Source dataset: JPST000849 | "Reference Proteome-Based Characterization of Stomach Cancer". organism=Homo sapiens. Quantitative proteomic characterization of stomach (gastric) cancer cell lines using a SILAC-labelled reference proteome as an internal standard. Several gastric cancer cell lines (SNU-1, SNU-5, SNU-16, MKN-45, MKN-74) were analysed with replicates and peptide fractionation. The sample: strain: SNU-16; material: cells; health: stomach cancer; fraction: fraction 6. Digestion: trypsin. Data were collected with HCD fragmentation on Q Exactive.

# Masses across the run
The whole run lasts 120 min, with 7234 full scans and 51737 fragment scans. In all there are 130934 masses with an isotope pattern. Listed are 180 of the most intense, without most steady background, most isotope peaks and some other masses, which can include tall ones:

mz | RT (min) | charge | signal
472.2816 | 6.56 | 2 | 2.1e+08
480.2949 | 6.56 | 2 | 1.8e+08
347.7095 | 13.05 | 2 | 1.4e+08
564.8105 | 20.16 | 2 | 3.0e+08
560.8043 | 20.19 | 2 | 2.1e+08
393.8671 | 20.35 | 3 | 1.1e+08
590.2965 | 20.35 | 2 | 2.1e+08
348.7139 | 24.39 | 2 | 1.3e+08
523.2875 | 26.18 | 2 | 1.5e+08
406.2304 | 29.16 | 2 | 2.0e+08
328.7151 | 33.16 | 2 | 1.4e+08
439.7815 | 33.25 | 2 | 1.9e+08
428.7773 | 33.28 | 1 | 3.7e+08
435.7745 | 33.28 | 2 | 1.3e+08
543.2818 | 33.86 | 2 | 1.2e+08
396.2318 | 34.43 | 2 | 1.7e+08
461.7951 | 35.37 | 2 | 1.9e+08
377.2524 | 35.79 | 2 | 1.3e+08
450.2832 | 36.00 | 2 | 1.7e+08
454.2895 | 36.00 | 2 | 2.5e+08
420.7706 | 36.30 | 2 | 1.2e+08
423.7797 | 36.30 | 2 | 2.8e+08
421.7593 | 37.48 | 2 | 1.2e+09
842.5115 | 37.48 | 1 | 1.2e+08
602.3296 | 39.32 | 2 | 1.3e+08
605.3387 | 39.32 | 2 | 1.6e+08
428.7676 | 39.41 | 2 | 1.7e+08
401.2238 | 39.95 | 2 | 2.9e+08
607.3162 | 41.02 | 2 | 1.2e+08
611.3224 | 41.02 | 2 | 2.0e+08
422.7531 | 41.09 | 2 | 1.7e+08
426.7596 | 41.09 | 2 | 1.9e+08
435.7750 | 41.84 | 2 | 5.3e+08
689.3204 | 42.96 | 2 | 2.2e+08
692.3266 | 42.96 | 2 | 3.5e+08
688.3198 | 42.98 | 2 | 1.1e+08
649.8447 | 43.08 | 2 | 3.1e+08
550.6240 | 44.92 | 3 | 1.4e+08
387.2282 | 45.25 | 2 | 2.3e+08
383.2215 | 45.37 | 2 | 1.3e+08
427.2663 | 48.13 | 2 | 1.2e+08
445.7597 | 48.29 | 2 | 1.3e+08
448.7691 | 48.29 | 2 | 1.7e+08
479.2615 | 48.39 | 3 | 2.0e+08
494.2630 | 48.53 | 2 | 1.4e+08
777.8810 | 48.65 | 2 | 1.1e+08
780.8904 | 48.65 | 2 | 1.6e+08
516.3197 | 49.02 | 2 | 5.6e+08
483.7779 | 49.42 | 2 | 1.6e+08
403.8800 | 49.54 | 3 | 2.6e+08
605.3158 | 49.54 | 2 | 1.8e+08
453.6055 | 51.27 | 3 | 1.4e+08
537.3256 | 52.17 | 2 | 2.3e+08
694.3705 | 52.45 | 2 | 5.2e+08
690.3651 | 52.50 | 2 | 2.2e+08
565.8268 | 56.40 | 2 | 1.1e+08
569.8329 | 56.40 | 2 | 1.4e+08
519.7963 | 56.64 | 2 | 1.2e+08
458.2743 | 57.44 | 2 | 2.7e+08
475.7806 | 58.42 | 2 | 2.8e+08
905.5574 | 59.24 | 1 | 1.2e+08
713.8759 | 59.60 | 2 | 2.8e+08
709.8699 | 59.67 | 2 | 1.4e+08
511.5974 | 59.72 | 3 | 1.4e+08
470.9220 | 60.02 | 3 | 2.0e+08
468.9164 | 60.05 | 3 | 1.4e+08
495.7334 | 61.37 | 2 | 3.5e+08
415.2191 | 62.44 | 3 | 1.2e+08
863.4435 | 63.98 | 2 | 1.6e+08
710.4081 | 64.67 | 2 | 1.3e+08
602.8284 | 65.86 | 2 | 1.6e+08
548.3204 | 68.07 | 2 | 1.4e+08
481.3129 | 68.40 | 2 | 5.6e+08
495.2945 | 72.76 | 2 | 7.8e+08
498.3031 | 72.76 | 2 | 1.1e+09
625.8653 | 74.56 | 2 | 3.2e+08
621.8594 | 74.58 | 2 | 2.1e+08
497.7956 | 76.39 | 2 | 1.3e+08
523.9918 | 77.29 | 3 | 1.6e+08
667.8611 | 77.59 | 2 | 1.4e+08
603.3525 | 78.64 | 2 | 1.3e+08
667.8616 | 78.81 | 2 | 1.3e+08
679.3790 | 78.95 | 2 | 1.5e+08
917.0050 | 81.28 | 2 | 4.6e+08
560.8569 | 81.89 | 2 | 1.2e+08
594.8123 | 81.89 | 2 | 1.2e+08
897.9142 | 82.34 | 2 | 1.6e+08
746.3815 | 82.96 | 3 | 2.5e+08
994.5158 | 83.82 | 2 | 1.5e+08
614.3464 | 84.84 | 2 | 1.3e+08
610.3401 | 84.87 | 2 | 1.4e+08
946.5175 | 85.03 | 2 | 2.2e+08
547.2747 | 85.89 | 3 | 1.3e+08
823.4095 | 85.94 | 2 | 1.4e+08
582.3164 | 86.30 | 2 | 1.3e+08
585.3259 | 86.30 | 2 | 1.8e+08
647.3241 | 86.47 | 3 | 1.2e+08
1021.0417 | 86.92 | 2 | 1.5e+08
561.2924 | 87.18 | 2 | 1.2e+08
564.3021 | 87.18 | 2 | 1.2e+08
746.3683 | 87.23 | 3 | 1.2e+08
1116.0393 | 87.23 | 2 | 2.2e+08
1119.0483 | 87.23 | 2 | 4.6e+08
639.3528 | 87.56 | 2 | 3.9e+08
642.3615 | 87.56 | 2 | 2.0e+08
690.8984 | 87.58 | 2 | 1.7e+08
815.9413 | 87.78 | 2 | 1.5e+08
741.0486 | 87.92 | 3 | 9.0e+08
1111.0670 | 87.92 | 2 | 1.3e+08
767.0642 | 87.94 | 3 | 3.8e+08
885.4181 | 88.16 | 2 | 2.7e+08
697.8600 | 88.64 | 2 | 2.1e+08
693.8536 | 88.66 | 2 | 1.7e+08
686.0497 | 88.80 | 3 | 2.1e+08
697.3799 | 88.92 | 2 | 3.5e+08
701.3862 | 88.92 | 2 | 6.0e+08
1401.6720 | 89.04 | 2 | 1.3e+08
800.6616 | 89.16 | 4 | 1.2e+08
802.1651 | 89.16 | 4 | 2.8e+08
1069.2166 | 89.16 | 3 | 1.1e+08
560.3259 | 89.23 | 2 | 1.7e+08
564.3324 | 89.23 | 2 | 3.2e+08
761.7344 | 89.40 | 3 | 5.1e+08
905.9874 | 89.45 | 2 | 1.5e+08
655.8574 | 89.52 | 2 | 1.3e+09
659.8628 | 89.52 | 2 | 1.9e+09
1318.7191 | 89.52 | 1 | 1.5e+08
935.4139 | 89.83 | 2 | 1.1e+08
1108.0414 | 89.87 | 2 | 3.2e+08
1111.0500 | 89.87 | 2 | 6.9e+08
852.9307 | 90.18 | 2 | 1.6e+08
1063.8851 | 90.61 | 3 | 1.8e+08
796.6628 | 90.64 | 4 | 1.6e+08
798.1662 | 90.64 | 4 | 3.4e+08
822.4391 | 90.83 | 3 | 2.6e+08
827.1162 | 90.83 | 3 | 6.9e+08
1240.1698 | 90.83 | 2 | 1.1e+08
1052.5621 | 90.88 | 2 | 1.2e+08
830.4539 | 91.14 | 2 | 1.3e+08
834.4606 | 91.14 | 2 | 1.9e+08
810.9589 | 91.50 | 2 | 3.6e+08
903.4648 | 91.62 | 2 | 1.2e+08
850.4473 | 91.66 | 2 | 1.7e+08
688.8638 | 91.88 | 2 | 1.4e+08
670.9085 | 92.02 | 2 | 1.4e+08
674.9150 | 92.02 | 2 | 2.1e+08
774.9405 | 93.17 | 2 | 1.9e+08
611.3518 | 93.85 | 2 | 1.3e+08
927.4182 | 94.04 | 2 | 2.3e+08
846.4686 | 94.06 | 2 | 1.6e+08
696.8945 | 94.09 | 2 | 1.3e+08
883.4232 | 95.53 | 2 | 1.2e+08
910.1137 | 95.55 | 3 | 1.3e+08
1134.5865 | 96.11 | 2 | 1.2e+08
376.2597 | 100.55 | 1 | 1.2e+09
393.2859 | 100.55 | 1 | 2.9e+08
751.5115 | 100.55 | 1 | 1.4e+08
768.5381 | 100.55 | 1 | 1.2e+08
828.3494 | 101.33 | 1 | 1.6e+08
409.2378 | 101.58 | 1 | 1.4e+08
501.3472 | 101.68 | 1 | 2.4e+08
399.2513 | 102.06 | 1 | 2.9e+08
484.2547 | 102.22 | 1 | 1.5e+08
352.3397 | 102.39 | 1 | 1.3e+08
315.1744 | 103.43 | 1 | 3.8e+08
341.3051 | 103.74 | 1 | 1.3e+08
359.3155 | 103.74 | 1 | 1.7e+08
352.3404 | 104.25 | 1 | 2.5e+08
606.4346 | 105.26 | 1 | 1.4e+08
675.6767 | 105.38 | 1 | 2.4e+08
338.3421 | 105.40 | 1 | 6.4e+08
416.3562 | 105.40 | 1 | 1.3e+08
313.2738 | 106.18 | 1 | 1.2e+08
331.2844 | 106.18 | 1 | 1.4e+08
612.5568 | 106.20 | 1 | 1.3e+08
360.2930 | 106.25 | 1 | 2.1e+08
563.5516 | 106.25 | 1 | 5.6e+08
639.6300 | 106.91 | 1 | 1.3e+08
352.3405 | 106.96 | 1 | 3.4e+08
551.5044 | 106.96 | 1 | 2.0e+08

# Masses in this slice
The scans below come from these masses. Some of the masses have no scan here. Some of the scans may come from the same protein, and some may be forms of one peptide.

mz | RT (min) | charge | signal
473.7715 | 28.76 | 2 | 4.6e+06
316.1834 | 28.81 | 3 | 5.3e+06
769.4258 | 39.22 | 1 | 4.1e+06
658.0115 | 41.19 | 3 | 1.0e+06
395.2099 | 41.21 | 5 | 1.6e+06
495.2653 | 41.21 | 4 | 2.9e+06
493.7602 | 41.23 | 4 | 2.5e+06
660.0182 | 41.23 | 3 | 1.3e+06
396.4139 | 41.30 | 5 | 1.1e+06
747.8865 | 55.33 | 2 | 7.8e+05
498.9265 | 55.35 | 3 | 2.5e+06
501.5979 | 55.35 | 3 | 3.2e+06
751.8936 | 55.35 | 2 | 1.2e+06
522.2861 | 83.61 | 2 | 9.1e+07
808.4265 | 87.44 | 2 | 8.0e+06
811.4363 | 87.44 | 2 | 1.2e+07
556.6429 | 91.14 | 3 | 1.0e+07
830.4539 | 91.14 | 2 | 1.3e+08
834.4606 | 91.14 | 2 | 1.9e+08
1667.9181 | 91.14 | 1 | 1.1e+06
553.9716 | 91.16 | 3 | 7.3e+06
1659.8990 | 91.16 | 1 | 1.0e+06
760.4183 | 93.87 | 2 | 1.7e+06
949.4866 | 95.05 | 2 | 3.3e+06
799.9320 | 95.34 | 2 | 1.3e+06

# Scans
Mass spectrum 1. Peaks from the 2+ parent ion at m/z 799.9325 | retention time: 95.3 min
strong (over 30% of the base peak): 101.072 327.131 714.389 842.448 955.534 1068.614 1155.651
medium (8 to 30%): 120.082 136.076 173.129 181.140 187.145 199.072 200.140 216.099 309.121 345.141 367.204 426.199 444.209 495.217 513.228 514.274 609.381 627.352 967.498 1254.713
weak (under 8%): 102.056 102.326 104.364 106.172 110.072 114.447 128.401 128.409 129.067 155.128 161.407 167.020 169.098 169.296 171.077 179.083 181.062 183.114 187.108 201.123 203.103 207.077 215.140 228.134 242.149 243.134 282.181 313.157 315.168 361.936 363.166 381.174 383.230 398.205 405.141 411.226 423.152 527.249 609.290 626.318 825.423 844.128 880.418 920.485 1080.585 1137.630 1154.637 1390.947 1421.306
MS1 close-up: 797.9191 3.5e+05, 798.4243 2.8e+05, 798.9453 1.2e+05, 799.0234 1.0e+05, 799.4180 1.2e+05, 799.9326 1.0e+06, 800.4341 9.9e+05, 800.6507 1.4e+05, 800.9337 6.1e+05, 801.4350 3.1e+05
Leading candidate: ESQVSILQSLFGER(+6) [0.99]
Protein: Origin recognition complex subunit 5 (ORC5, O43913)
Matched peaks:
101.072 Q immonium
102.056 a1
120.082 F immonium
169.098 int VS-H2O
173.129 int SI-CO
181.140 y1
183.114 int SI-H2O
187.108 int VS
199.072 b2-H2O
200.140 int QV-CO
201.123 int SI
216.099 int SQ
228.134 int QV
242.149 int LQ
315.168 int SQV
327.131 b3-H2O
345.141 b3
367.204 y3
426.199 b4-H2O
444.209 b4
513.228 b5-H2O
514.274 y4
626.318 b6-H2O
627.352 y5
714.389 y6
825.423 y7-NH3
842.448 y7
955.534 y8
1068.614 y9
1137.630 y10-H2O
1155.651 y10
1254.713 y11

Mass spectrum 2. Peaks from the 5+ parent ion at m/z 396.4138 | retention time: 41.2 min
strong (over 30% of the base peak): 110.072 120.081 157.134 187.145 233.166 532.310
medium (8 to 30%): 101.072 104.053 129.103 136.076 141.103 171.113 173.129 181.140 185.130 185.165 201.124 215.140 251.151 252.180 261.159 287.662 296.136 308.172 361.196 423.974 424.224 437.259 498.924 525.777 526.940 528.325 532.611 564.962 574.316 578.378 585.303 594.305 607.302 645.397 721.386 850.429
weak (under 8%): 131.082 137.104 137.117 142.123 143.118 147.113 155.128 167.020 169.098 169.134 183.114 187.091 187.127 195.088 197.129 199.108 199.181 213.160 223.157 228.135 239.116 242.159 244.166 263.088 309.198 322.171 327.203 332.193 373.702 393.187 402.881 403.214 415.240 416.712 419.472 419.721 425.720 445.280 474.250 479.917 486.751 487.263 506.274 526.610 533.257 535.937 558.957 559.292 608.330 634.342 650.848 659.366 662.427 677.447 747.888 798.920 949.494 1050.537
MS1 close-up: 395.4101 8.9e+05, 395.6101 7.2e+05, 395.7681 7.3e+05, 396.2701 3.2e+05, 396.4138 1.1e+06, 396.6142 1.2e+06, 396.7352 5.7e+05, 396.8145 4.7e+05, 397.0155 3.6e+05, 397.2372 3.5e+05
Leading candidate: TIAPTGHLHTVEFHQQR(+6) [0.99]
Protein: tRNA (adenine(58)-N(1))-methyltransferase catalytic subunit TRMT61A (TRMT61A, Q96FX7)
Matched peaks:
101.072 Q immonium
110.072 H immonium
120.081 F immonium
181.140 y1
187.145 a2
197.129 b2-H2O
215.140 b2
287.662 y4^2+
296.136 int TGH
308.172 int GHL
309.198 y2
361.196 y5^2+
393.187 int PTGH
416.712 y6-H2O^2+
425.720 y6^2+
437.259 y3
479.917 y11^3+
498.924 y12^3+
506.274 b10-H2O^2+
525.777 y8^2+
532.611 y13^3+
564.962 y14^3+
574.316 y4
585.303 y9-H2O^2+
594.305 y9^2+
650.848 y10^2+
721.386 y5
747.888 y12^2+
850.429 y6
949.494 y7
1050.537 y8

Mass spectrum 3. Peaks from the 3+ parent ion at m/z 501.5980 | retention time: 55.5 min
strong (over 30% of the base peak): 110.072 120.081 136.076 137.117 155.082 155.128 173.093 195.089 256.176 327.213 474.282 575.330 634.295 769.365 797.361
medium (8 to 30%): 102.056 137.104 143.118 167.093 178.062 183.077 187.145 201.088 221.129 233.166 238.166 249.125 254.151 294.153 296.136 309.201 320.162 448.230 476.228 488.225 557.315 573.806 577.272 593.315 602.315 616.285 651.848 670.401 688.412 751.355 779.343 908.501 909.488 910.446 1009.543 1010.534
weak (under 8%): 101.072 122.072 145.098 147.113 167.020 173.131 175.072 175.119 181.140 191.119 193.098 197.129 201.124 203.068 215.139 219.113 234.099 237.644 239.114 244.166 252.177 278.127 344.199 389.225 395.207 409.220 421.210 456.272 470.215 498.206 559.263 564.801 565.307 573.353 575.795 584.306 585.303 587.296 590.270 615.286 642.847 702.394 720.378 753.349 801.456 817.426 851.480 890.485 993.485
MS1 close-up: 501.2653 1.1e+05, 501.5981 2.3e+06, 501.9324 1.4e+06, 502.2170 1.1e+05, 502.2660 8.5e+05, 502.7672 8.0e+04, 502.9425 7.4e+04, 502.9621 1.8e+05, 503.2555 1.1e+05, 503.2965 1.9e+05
Leading candidate: EAVGHTGYLTFATK(+8) [0.99]
Protein: tRNA (adenine(58)-N(1))-methyltransferase catalytic subunit TRMT61A (TRMT61A, Q96FX7)
Matched peaks:
102.056 a1
110.072 H immonium
120.081 F immonium
136.076 Y immonium
137.117 y1-H2O
155.128 y1
167.093 int GH-CO
173.093 a2
183.077 b2-H2O
187.145 int LT-CO
191.119 int FA-CO
195.089 int GH
197.129 int LT-H2O
201.088 b2
215.139 int LT
219.113 int FA
221.129 int TF-CO
237.644 y4^2+
238.166 y2-H2O
239.114 int HT
249.125 int TF
256.176 y2
278.127 int GHT-H2O
296.136 int GHT
309.201 y3-H2O
320.162 int TFA
327.213 y3
395.207 int VGHT
421.210 int TFAT
456.272 y4-H2O
474.282 y4
476.228 b5-H2O
557.315 y5-H2O
564.801 y10-H2O^2+
565.307 y10-H2O^2+ M+1
573.806 y10^2+
575.330 y5
577.272 b6-H2O
593.315 y11-H2O^2+
602.315 y11^2+
634.295 b7-H2O
642.847 y12-H2O^2+
651.848 y12^2+
670.401 y6-H2O
688.412 y6
797.361 b8-H2O
851.480 y7
890.485 y8-H2O
908.501 y8
910.446 b9-H2O
1009.543 y9

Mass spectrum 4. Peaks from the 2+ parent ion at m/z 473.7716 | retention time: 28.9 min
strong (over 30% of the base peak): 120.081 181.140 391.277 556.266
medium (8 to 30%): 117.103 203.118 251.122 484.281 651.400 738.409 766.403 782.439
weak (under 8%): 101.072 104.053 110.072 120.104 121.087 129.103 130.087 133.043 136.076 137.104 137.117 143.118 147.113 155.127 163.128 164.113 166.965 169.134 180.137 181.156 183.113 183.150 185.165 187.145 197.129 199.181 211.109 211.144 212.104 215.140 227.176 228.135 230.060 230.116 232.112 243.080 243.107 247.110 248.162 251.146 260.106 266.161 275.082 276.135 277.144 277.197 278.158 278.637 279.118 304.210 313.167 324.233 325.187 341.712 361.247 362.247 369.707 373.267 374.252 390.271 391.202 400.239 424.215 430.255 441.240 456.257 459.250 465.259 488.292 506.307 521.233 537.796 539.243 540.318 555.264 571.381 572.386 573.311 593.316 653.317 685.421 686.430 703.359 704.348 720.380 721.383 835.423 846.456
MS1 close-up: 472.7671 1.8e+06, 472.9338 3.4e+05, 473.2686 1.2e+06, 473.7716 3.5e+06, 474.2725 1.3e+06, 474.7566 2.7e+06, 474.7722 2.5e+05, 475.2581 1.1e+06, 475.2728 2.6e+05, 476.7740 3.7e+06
Leading candidate: FMR(+6)DPIR(+6) [0.99]
Protein: Eukaryotic initiation factor 4A-I (EIF4A1, P60842) (or a close relative)
Matched peaks:
104.053 M immonium
120.081 F immonium
163.128 y1-H2O
164.113 y1-NH3
181.140 y1
183.150 int PI-CO
211.144 int PI
251.122 a2
277.197 y2-NH3
278.158 int R(+6)D
278.637 b4^2+
279.118 b2
373.267 y3-H2O
374.252 y3-NH3
391.277 y3
400.239 y6^2+
424.215 b3-NH3
441.240 b3
465.259 p-NH3^2+
488.292 y4-H2O
506.307 y4
539.243 b4-NH3
556.266 b4
651.400 y5-NH3
653.317 b5
738.409 a6
766.403 b6
782.439 y6-NH3

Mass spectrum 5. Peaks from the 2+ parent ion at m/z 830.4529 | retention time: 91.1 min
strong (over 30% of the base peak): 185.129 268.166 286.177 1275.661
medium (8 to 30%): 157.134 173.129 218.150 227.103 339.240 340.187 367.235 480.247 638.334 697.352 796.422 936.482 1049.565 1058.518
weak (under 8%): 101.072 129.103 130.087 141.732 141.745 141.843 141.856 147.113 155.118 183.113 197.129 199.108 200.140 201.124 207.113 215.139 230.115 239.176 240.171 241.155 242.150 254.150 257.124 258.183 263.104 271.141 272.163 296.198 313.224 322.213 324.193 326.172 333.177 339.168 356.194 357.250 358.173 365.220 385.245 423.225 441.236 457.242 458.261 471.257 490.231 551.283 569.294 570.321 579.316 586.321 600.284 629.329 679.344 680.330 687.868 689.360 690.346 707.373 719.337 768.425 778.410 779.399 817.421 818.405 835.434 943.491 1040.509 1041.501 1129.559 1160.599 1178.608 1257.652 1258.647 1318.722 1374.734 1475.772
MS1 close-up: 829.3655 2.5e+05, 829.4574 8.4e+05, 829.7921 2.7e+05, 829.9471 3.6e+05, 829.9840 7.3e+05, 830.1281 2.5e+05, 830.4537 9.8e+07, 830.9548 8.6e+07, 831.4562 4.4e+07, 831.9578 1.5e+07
Leading candidate: ALTVPELTQQVFDAK [0.99]
Protein: Tubulin beta chain (TUBB, P07437)
Matched peaks:
101.072 Q immonium
129.103 y1-H2O
130.087 y1-NH3
147.113 y1
157.134 a2
185.129 b2
197.129 int VP
199.108 int PE-CO
200.140 y2-H2O
201.124 y2-NH3
215.139 int LT
218.150 y2
227.103 int PE
230.115 int TQ
257.124 int QQ
258.183 a3
263.104 int FD
268.166 b3-H2O
286.177 b3
326.172 int VPE
333.177 y3
340.187 int PEL
356.194 int QQV
357.250 a4
358.173 int TQQ
367.235 b4-H2O
385.245 b4
441.236 int PELT
457.242 int TQQV
471.257 int LTQQ
480.247 y4
490.231 int QVFD
569.294 int PELTQ
579.316 y5
629.329 y11-H2O^2+
638.334 y11^2+
687.868 y12^2+
689.360 y6-H2O
690.346 y6-NH3
697.352 int PELTQQ
707.373 y6
817.421 y7-H2O
818.405 y7-NH3
835.434 y7
936.482 y8
1049.565 y9
1160.599 y10-H2O
1178.608 y10
1257.652 y11-H2O
1258.647 y11-H2O M+1
1275.661 y11
1374.734 y12
1475.772 y13

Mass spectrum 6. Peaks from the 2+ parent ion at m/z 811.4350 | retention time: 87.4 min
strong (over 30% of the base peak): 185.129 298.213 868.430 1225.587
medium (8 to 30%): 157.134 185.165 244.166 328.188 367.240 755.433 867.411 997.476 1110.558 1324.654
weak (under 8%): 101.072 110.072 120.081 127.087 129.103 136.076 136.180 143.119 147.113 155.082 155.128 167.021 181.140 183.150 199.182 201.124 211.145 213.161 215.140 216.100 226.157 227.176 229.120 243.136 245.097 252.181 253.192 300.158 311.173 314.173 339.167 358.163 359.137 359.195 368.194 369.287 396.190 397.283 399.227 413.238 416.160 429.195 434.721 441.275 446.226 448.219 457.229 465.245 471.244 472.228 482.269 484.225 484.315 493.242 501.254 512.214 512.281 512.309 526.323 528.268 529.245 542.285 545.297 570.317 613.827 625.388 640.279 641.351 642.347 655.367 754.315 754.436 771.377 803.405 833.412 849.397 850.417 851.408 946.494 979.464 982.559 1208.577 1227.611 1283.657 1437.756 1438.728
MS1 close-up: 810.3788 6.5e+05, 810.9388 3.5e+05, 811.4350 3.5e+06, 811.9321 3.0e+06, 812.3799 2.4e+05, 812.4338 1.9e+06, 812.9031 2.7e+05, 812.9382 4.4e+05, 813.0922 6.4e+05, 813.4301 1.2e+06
Leading candidate: AILVDLEPGTMDSVR(+6) [0.99]
Protein: Tubulin beta chain (TUBB, P07437) (or a close relative)
Matched peaks:
127.087 int PG-CO
155.082 int PG
157.134 a2
181.140 y1
185.129 b2
185.165 int LV-CO
199.182 int IL-CO
201.124 int DL-CO
213.161 int LV
215.140 int LE-CO
227.176 int IL
229.120 int DL
243.136 int LE
298.213 b3
328.188 int LVD
358.163 int DLE
367.240 y3
369.287 a4
397.283 b4
434.721 y8^2+
441.275 int ILVD
457.229 int VDLE
465.245 y4-NH3
482.269 y4
484.315 a5
512.309 b5
625.388 b6
754.436 b7
771.377 y7
850.417 y8-H2O
851.408 y8-NH3
868.430 y8
979.464 y9-H2O
997.476 y9
1110.558 y10
1225.587 y11
1324.654 y12

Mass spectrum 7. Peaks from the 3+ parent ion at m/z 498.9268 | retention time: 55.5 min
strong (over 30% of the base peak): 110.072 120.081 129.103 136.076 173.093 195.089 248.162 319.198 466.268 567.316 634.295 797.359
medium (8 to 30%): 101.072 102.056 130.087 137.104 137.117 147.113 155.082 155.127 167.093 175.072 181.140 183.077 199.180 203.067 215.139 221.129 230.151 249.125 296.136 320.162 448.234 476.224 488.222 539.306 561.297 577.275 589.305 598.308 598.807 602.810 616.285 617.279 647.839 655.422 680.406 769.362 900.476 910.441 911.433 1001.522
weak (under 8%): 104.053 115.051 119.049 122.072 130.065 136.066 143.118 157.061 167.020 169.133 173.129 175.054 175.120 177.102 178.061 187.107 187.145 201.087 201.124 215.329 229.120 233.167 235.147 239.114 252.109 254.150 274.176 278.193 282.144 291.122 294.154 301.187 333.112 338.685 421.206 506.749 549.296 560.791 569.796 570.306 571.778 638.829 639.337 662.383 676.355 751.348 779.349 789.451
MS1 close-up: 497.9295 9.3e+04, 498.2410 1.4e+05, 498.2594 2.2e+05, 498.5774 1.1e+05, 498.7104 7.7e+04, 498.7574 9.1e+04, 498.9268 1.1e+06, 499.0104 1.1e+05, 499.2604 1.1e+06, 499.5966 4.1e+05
Relative to scan 3, this peptide measures about 8.01 Da lighter. Shared peaks include scan 3's b2. Moved by the same mass: that scan's y1 to 147.113, y2 to 248.162, y3 to 319.198, y4 to 466.268, y5 to 567.316.
Leading candidate: EAVGHTGYLTFATK [0.99]
Protein: tRNA (adenine(58)-N(1))-methyltransferase catalytic subunit TRMT61A (TRMT61A, Q96FX7)
Matched peaks:
102.056 a1
110.072 H immonium
120.081 F immonium
129.103 y1-H2O
130.087 y1-NH3
136.076 Y immonium
147.113 y1
167.093 int GH-CO
173.093 a2
183.077 b2-H2O
187.145 int LT-CO
195.089 int GH
201.087 b2
215.139 int LT
221.129 int TF-CO
230.151 y2-H2O
239.114 int HT
248.162 y2
249.125 int TF
282.144 b3-H2O
294.154 int VGH
296.136 int GHT
301.187 y3-H2O
319.198 y3
320.162 int TFA
421.206 int TFAT
466.268 y4
476.224 b5-H2O
549.296 y5-H2O
560.791 y10-H2O^2+
561.297 y10-H2O^2+ M+1
567.316 y5
569.796 y10^2+
577.275 b6-H2O
589.305 y11-H2O^2+
598.308 y11^2+
598.807 y11^2+ M+1
634.295 b7-H2O
638.829 y12-H2O^2+
639.337 y12-NH3^2+
647.839 y12^2+
662.383 y6-H2O
680.406 y6
797.359 b8-H2O
900.476 y8
910.441 b9-H2O
1001.522 y9

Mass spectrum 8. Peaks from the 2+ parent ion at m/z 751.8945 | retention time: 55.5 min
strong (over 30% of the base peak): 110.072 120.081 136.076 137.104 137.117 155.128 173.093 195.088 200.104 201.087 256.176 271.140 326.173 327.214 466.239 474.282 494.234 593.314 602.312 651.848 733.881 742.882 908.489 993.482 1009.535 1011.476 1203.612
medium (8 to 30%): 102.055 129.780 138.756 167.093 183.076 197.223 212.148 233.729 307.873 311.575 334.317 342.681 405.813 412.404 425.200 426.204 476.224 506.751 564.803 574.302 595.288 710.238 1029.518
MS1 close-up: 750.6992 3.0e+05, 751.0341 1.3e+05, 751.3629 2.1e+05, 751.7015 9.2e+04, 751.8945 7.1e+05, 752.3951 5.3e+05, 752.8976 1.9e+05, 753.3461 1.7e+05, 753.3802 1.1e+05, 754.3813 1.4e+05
Same neutral mass as scan 3, in a different charge state and at about the same time. Shared peaks include that scan's y1, y2, y3, y4, y8, y9, y11^2+ and y12^2+.
Leading candidate: EAVGHTGYLTFATK(+8) [0.99]
Protein: tRNA (adenine(58)-N(1))-methyltransferase catalytic subunit TRMT61A (TRMT61A, Q96FX7)
Matched peaks:
102.055 a1
110.072 H immonium
120.081 F immonium
136.076 Y immonium
137.117 y1-H2O
155.128 y1
167.093 int GH-CO
173.093 a2
183.076 b2-H2O
195.088 int GH
201.087 b2
256.176 y2
327.214 y3
466.239 a5
474.282 y4
476.224 b5-H2O
494.234 b5
564.803 y10-H2O^2+
593.314 y11-H2O^2+
595.288 b6
602.312 y11^2+
651.848 y12^2+
742.882 p-H2O^2+
908.489 y8
1009.535 y9
1011.476 b10-H2O
1029.518 b10
1203.612 y11

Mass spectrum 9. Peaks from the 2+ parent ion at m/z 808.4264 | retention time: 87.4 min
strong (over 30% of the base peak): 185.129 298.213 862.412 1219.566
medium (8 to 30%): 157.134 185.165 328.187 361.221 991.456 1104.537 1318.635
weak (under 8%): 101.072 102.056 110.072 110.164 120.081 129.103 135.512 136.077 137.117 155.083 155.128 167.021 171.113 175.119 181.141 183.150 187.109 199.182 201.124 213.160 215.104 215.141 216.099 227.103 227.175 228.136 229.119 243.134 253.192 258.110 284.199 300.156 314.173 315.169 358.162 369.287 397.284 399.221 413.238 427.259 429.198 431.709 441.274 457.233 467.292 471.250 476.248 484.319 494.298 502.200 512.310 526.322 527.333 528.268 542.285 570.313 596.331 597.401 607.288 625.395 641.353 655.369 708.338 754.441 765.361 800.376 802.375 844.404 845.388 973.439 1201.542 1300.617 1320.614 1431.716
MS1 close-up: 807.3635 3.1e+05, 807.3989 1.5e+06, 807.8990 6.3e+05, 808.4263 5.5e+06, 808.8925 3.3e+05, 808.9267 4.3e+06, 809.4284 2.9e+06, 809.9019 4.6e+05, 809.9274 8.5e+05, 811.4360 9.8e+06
Compared with scan 6, the neutral mass is about 6.02 Da lighter. Shared peaks include scan 6's b2, b3, b4, b5, b6 and b7. Moved by the same mass: scan 6's y1 to 175.119, y3 to 361.221, y4 to 476.248, y7 to 765.361, y8 to 862.412.
Leading candidate: AILVDLEPGTMDSVR [0.99]
Protein: Tubulin beta chain (TUBB, P07437) (or a close relative)
Matched peaks:
102.056 E immonium
155.083 int PG
157.134 a2
175.119 y1
185.129 b2
185.165 int LV-CO
187.109 int SV
199.182 int IL-CO
201.124 int DL-CO
213.160 int LV
215.104 int VD
215.141 int LE-CO
227.103 int EP
227.175 int IL
229.119 int DL
243.134 int LE
298.213 b3
328.187 int LVD
358.162 int DLE
361.221 y3
369.287 a4
397.284 b4
431.709 y8^2+
441.274 int ILVD
457.233 int VDLE
476.248 y4
494.298 b5-H2O
502.200 int PGTMD
512.310 b5
597.401 a6
607.288 y5
625.395 b6
708.338 y6
754.441 b7
765.361 y7
844.404 y8-H2O
845.388 y8-NH3
862.412 y8
973.439 y9-H2O
991.456 y9
1104.537 y10
1219.566 y11
1300.617 y12-H2O
1318.635 y12
1431.716 y13

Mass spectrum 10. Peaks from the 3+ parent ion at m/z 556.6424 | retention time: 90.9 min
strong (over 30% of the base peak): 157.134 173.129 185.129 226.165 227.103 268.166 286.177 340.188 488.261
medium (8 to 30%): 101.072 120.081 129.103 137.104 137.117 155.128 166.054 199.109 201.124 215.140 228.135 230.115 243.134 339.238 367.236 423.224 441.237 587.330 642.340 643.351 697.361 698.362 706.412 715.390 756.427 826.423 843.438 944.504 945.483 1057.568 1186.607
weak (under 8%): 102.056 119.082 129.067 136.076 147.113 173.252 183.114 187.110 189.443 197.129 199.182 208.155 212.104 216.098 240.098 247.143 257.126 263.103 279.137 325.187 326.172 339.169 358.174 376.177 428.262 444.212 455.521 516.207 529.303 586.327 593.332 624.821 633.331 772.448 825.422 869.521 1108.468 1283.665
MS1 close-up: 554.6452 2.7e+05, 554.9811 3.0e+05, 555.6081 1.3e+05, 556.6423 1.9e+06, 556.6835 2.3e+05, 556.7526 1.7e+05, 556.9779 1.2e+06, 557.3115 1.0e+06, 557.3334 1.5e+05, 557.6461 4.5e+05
Compared with scan 5, this peptide measures about 8.01 Da heavier. Recurring here: that scan's b2 and b3. Moved by the same mass: that scan's y1 to 155.128, y2 to 226.165, y4 to 488.261, y5 to 587.330, y6 to 715.390.
Leading candidate: ALTVPELTQQVFDAK(+8) [0.99]
Protein: Tubulin beta chain (TUBB, P07437)
Matched peaks:
101.072 Q immonium
102.056 E immonium
120.081 F immonium
137.117 y1-H2O
155.128 y1
157.134 a2
173.129 int TV-CO
183.114 int TV-H2O
185.129 b2
197.129 int VP
199.109 int PE-CO
201.124 int TV
208.155 y2-H2O
212.104 int TQ-H2O
215.140 int LT
226.165 y2
227.103 int PE
228.135 int QV
230.115 int TQ
243.134 int EL
247.143 int VF
257.126 int QQ
263.103 int FD
268.166 b3-H2O
286.177 b3
326.172 int VPE
340.188 int PEL
358.174 int TQQ
367.236 b4-H2O
441.237 int PELT
488.261 y4
587.330 y5
593.332 b6-H2O
633.331 y11-H2O^2+
642.340 y11^2+
698.362 y6-NH3
706.412 b7-H2O
715.390 y6
826.423 y7-NH3
843.438 y7
944.504 y8
1057.568 y9
1186.607 y10
1283.665 y11

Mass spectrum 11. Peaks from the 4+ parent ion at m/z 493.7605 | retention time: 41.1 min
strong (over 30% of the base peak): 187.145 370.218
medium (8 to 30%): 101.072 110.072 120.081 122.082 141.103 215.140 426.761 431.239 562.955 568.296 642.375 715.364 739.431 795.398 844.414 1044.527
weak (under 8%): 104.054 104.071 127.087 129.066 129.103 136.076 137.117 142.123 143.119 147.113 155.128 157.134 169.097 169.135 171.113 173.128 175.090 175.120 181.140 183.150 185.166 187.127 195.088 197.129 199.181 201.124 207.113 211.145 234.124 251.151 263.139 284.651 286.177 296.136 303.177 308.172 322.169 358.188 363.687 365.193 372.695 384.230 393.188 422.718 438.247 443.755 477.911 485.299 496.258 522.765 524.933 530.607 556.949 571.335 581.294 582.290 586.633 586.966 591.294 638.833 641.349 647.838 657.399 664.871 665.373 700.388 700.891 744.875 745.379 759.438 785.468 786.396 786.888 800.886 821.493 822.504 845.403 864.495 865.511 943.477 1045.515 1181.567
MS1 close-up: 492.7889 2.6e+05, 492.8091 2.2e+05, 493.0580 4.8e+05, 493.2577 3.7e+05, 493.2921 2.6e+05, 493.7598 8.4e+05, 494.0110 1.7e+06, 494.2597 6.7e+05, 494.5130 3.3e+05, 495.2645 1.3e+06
Relative to scan 2, this peptide measures about 6.02 Da lighter. Recurring here: scan 2's b2. Moved by the same mass, divided by the ion's charge: scan 2's y1 to 175.120, y2 to 303.177, y3 to 431.239, y4 to 568.296, y4^2+ to 284.651.
Leading candidate: TIAPTGHLHTVEFHQQR [0.99]
Protein: tRNA (adenine(58)-N(1))-methyltransferase catalytic subunit TRMT61A (TRMT61A, Q96FX7)
Matched peaks:
101.072 Q immonium
110.072 H immonium
120.081 F immonium
141.103 int AP-CO
169.097 int AP
173.128 int TV-CO
175.120 y1
187.145 a2
195.088 int GH
197.129 b2-H2O
201.124 int TV
215.140 b2
251.151 int HL
284.651 y4^2+
286.177 b3
296.136 int TGH
303.177 y2
308.172 int GHL
358.188 y5^2+
393.188 int PTGH
431.239 y3
477.911 y11^3+
522.765 y8^2+
530.607 y13^3+
562.955 y14^3+
568.296 y4
582.290 y9-H2O^2+
586.633 y15^3+
586.966 y15^3+ M+1
591.294 y9^2+
638.833 y10-H2O^2+
647.838 y10^2+
715.364 y5
744.875 y12^2+
745.379 y12^2+ M+1
786.396 y13-H2O^2+
786.888 y13-NH3^2+
795.398 y13^2+
844.414 y6
943.477 y7
1044.527 y8
1181.567 y9

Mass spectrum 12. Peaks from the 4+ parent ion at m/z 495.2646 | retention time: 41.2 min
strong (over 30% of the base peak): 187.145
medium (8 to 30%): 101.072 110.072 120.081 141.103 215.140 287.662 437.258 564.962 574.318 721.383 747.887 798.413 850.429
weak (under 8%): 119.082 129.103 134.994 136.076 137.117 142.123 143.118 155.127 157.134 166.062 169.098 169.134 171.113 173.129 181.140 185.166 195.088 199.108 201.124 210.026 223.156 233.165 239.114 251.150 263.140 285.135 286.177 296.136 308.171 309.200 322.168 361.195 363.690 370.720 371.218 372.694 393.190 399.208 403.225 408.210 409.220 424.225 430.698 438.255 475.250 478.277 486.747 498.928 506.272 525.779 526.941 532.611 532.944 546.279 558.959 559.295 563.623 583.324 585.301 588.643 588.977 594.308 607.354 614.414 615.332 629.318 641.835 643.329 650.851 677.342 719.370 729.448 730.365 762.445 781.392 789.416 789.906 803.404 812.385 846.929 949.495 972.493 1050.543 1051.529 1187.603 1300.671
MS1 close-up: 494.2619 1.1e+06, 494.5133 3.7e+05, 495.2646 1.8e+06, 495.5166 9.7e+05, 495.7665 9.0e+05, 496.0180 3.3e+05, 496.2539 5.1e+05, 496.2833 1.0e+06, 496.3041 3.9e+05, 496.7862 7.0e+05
The same neutral mass as scan 2, at another charge and at about the same time. Shared peaks include that scan's y8, y8^2+, y9^2+, y10^2+, y12^2+, y12^3+, y13^3+ and y14^3+.
Leading candidate: TIAPTGHLHTVEFHQQR(+6) [0.99]
Protein: tRNA (adenine(58)-N(1))-methyltransferase catalytic subunit TRMT61A (TRMT61A, Q96FX7)
Matched peaks:
101.072 Q immonium
110.072 H immonium
120.081 F immonium
141.103 int AP-CO
169.098 int AP
171.113 int PT-CO
173.129 int TV-CO
181.140 y1
187.145 a2
195.088 int GH
199.108 int PT
201.124 int TV
215.140 b2
223.156 int HL-CO
239.114 int HT
251.150 int HL
285.135 int FH
286.177 b3
287.662 y4^2+
296.136 int TGH
308.171 int GHL
309.200 y2
361.195 y5^2+
393.190 int PTGH
409.220 int TGHL
437.258 y3
475.250 y7^2+
498.928 y12^3+
506.272 b10-H2O^2+
525.779 y8^2+
532.611 y13^3+
532.944 y13^3+ M+1
564.962 y14^3+
574.318 y4
585.301 y9-H2O^2+
588.643 y15^3+
588.977 y15^3+ M+1
594.308 y9^2+
641.835 y10-H2O^2+
643.329 int PTGHLH
650.851 y10^2+
719.370 y11^2+
721.383 y5
747.887 y12^2+
789.416 y13-H2O^2+
789.906 y13-NH3^2+
798.413 y13^2+
846.929 y14^2+
850.429 y6
949.495 y7
1050.543 y8
1187.603 y9
1300.671 y10

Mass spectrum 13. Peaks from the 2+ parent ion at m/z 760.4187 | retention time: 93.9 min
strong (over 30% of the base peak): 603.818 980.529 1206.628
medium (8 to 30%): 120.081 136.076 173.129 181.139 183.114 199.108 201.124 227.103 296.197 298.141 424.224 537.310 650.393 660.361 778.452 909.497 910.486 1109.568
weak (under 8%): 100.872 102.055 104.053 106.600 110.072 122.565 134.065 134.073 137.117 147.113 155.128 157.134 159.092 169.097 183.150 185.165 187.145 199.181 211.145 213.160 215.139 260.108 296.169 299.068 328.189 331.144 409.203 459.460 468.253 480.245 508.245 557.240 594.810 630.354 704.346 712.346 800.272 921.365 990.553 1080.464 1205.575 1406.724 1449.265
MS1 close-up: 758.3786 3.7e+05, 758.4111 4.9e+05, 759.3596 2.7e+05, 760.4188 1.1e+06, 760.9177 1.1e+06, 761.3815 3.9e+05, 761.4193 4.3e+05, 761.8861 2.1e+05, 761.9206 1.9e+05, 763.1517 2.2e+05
Leading candidate: ISLPEAMQLLQDR(+6) [0.99]
Protein: Pre-rRNA-processing protein TSR1 homolog (TSR1, Q2NL82)
Matched peaks:
102.055 E immonium
104.053 M immonium
173.129 a2
181.139 y1
183.114 b2-H2O
183.150 int LP-CO
199.108 int PE-CO
201.124 b2
211.145 int LP
227.103 int PE
260.108 int MQ
296.169 y2
296.197 b3-H2O
298.141 int PEA
331.144 int AMQ
424.224 y3
537.310 y4
557.240 int PEAMQ
594.810 y10-H2O^2+
603.818 y10^2+
650.393 y5
660.361 y11^2+
778.452 y6
909.497 y7
980.529 y8
1109.568 y9
1206.628 y10
1406.724 y12

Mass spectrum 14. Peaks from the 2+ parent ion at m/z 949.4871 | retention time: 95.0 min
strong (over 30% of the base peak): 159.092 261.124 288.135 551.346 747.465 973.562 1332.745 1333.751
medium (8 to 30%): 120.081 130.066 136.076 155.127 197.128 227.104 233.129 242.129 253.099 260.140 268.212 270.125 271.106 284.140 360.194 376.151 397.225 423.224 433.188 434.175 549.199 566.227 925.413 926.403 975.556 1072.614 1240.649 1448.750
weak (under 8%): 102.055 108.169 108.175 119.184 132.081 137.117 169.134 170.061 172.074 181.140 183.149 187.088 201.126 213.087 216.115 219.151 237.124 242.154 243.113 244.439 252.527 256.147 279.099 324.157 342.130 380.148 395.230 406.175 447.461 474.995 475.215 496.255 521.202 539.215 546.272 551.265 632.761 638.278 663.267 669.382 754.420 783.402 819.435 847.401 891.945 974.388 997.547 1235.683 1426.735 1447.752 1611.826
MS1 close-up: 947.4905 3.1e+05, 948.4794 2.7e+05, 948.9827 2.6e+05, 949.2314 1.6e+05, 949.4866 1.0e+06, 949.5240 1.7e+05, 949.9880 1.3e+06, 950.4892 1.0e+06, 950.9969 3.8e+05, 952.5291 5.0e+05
Leading candidate: WTYDPYVPEPVPWLK(+8) [0.99]
Protein: Pre-rRNA-processing protein TSR1 homolog (TSR1, Q2NL82)
Matched peaks:
102.055 E immonium
136.076 Y immonium
137.117 y1-H2O
155.127 y1
159.092 W immonium
169.134 int VP-CO
197.128 int VP
213.087 int DP
227.104 int PE
233.129 int PY-CO
256.147 int PW-CO
260.140 a2
261.124 int PY
268.212 y2
270.125 b2-H2O
279.099 int YD
284.140 int PW
288.135 b2
324.157 int PEP
360.194 int PYV
376.151 int YDP
380.148 int TYD
397.225 int PWL
423.224 int VPEP
433.188 b3-H2O
539.215 int YDPY
551.346 y4
566.227 b4
747.465 y6
925.413 b7
973.562 y8
1235.683 y10
1332.745 y11
1333.751 y11 M+1

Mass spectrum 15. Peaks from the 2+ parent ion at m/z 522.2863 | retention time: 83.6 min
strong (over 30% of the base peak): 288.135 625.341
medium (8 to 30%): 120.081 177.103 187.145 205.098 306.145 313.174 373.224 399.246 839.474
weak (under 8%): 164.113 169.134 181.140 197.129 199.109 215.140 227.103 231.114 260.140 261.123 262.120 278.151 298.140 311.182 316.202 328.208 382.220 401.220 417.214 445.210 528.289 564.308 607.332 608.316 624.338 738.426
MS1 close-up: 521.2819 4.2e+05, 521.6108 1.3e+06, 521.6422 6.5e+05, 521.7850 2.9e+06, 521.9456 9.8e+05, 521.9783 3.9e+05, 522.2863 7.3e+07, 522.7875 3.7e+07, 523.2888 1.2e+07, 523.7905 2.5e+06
Leading candidate: SFALLEHAR [0.70]
Protein: Zinc finger protein 92 homolog (ZFP92, A6NM28), if the peptide is right
Matched peaks:
120.081 F immonium
278.151 a3
288.135 b3-H2O
306.145 b3
313.174 y5^2+
401.220 b4-H2O
607.332 y5-H2O
608.316 y5-NH3
625.341 y5
738.426 y6

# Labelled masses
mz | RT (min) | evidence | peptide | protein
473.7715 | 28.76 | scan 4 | FMR(+6)DPIR(+6) | EIF4A1 (or a close relative)
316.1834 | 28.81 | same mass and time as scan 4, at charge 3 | FMR(+6)DPIR(+6) | EIF4A1 (or a close relative)
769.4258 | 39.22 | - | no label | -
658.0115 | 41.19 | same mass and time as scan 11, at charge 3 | TIAPTGHLHTVEFHQQR | TRMT61A
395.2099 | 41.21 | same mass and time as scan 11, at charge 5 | TIAPTGHLHTVEFHQQR | TRMT61A
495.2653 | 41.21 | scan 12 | TIAPTGHLHTVEFHQQR(+6) | TRMT61A
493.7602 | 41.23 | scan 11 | TIAPTGHLHTVEFHQQR | TRMT61A
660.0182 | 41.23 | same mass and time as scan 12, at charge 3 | TIAPTGHLHTVEFHQQR(+6) | TRMT61A
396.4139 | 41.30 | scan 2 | TIAPTGHLHTVEFHQQR(+6) | TRMT61A
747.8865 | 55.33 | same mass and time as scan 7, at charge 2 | EAVGHTGYLTFATK | TRMT61A
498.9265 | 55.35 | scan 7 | EAVGHTGYLTFATK | TRMT61A
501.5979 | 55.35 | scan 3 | EAVGHTGYLTFATK(+8) | TRMT61A
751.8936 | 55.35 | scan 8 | EAVGHTGYLTFATK(+8) | TRMT61A
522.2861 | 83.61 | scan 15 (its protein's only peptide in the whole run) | SFALLEHAR (uncertain) | ZFP92, if the peptide is right (rests on one peptide)
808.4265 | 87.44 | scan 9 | AILVDLEPGTMDSVR | TUBB (or a close relative)
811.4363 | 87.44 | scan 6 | AILVDLEPGTMDSVR(+6) | TUBB (or a close relative)
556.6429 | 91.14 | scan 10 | ALTVPELTQQVFDAK(+8) | TUBB
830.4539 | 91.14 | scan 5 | ALTVPELTQQVFDAK | TUBB
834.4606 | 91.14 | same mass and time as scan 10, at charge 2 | ALTVPELTQQVFDAK(+8) | TUBB
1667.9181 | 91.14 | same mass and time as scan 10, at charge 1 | ALTVPELTQQVFDAK(+8) | TUBB
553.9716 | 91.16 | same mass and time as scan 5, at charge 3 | ALTVPELTQQVFDAK | TUBB
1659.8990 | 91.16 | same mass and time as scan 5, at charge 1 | ALTVPELTQQVFDAK | TUBB
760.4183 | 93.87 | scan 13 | ISLPEAMQLLQDR(+6) | TSR1
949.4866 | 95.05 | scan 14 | WTYDPYVPEPVPWLK(+8) | TSR1
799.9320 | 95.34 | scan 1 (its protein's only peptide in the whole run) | ESQVSILQSLFGER(+6) | ORC5 (rests on one peptide)

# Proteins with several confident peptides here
- Scans 2, 3, 7, 8, 11 and 12: 2 peptides of tRNA (adenine(58)-N(1))-methyltransferase catalytic subunit TRMT61A (TRMT61A, Q96FX7). These scans cover residues 124-140 and 273-286 of its 289 residues.
- Scans 5, 6, 9 and 10: 2 peptides of Tubulin beta chain (TUBB, P07437). These scans cover residues 63-77 and 283-297 of its 444 residues. 1 of the peptides could also come from a close relative.
- Scans 13 and 14: 2 peptides of Pre-rRNA-processing protein TSR1 homolog (TSR1, Q2NL82). These scans cover residues 94-106 and 777-791 of its 804 residues.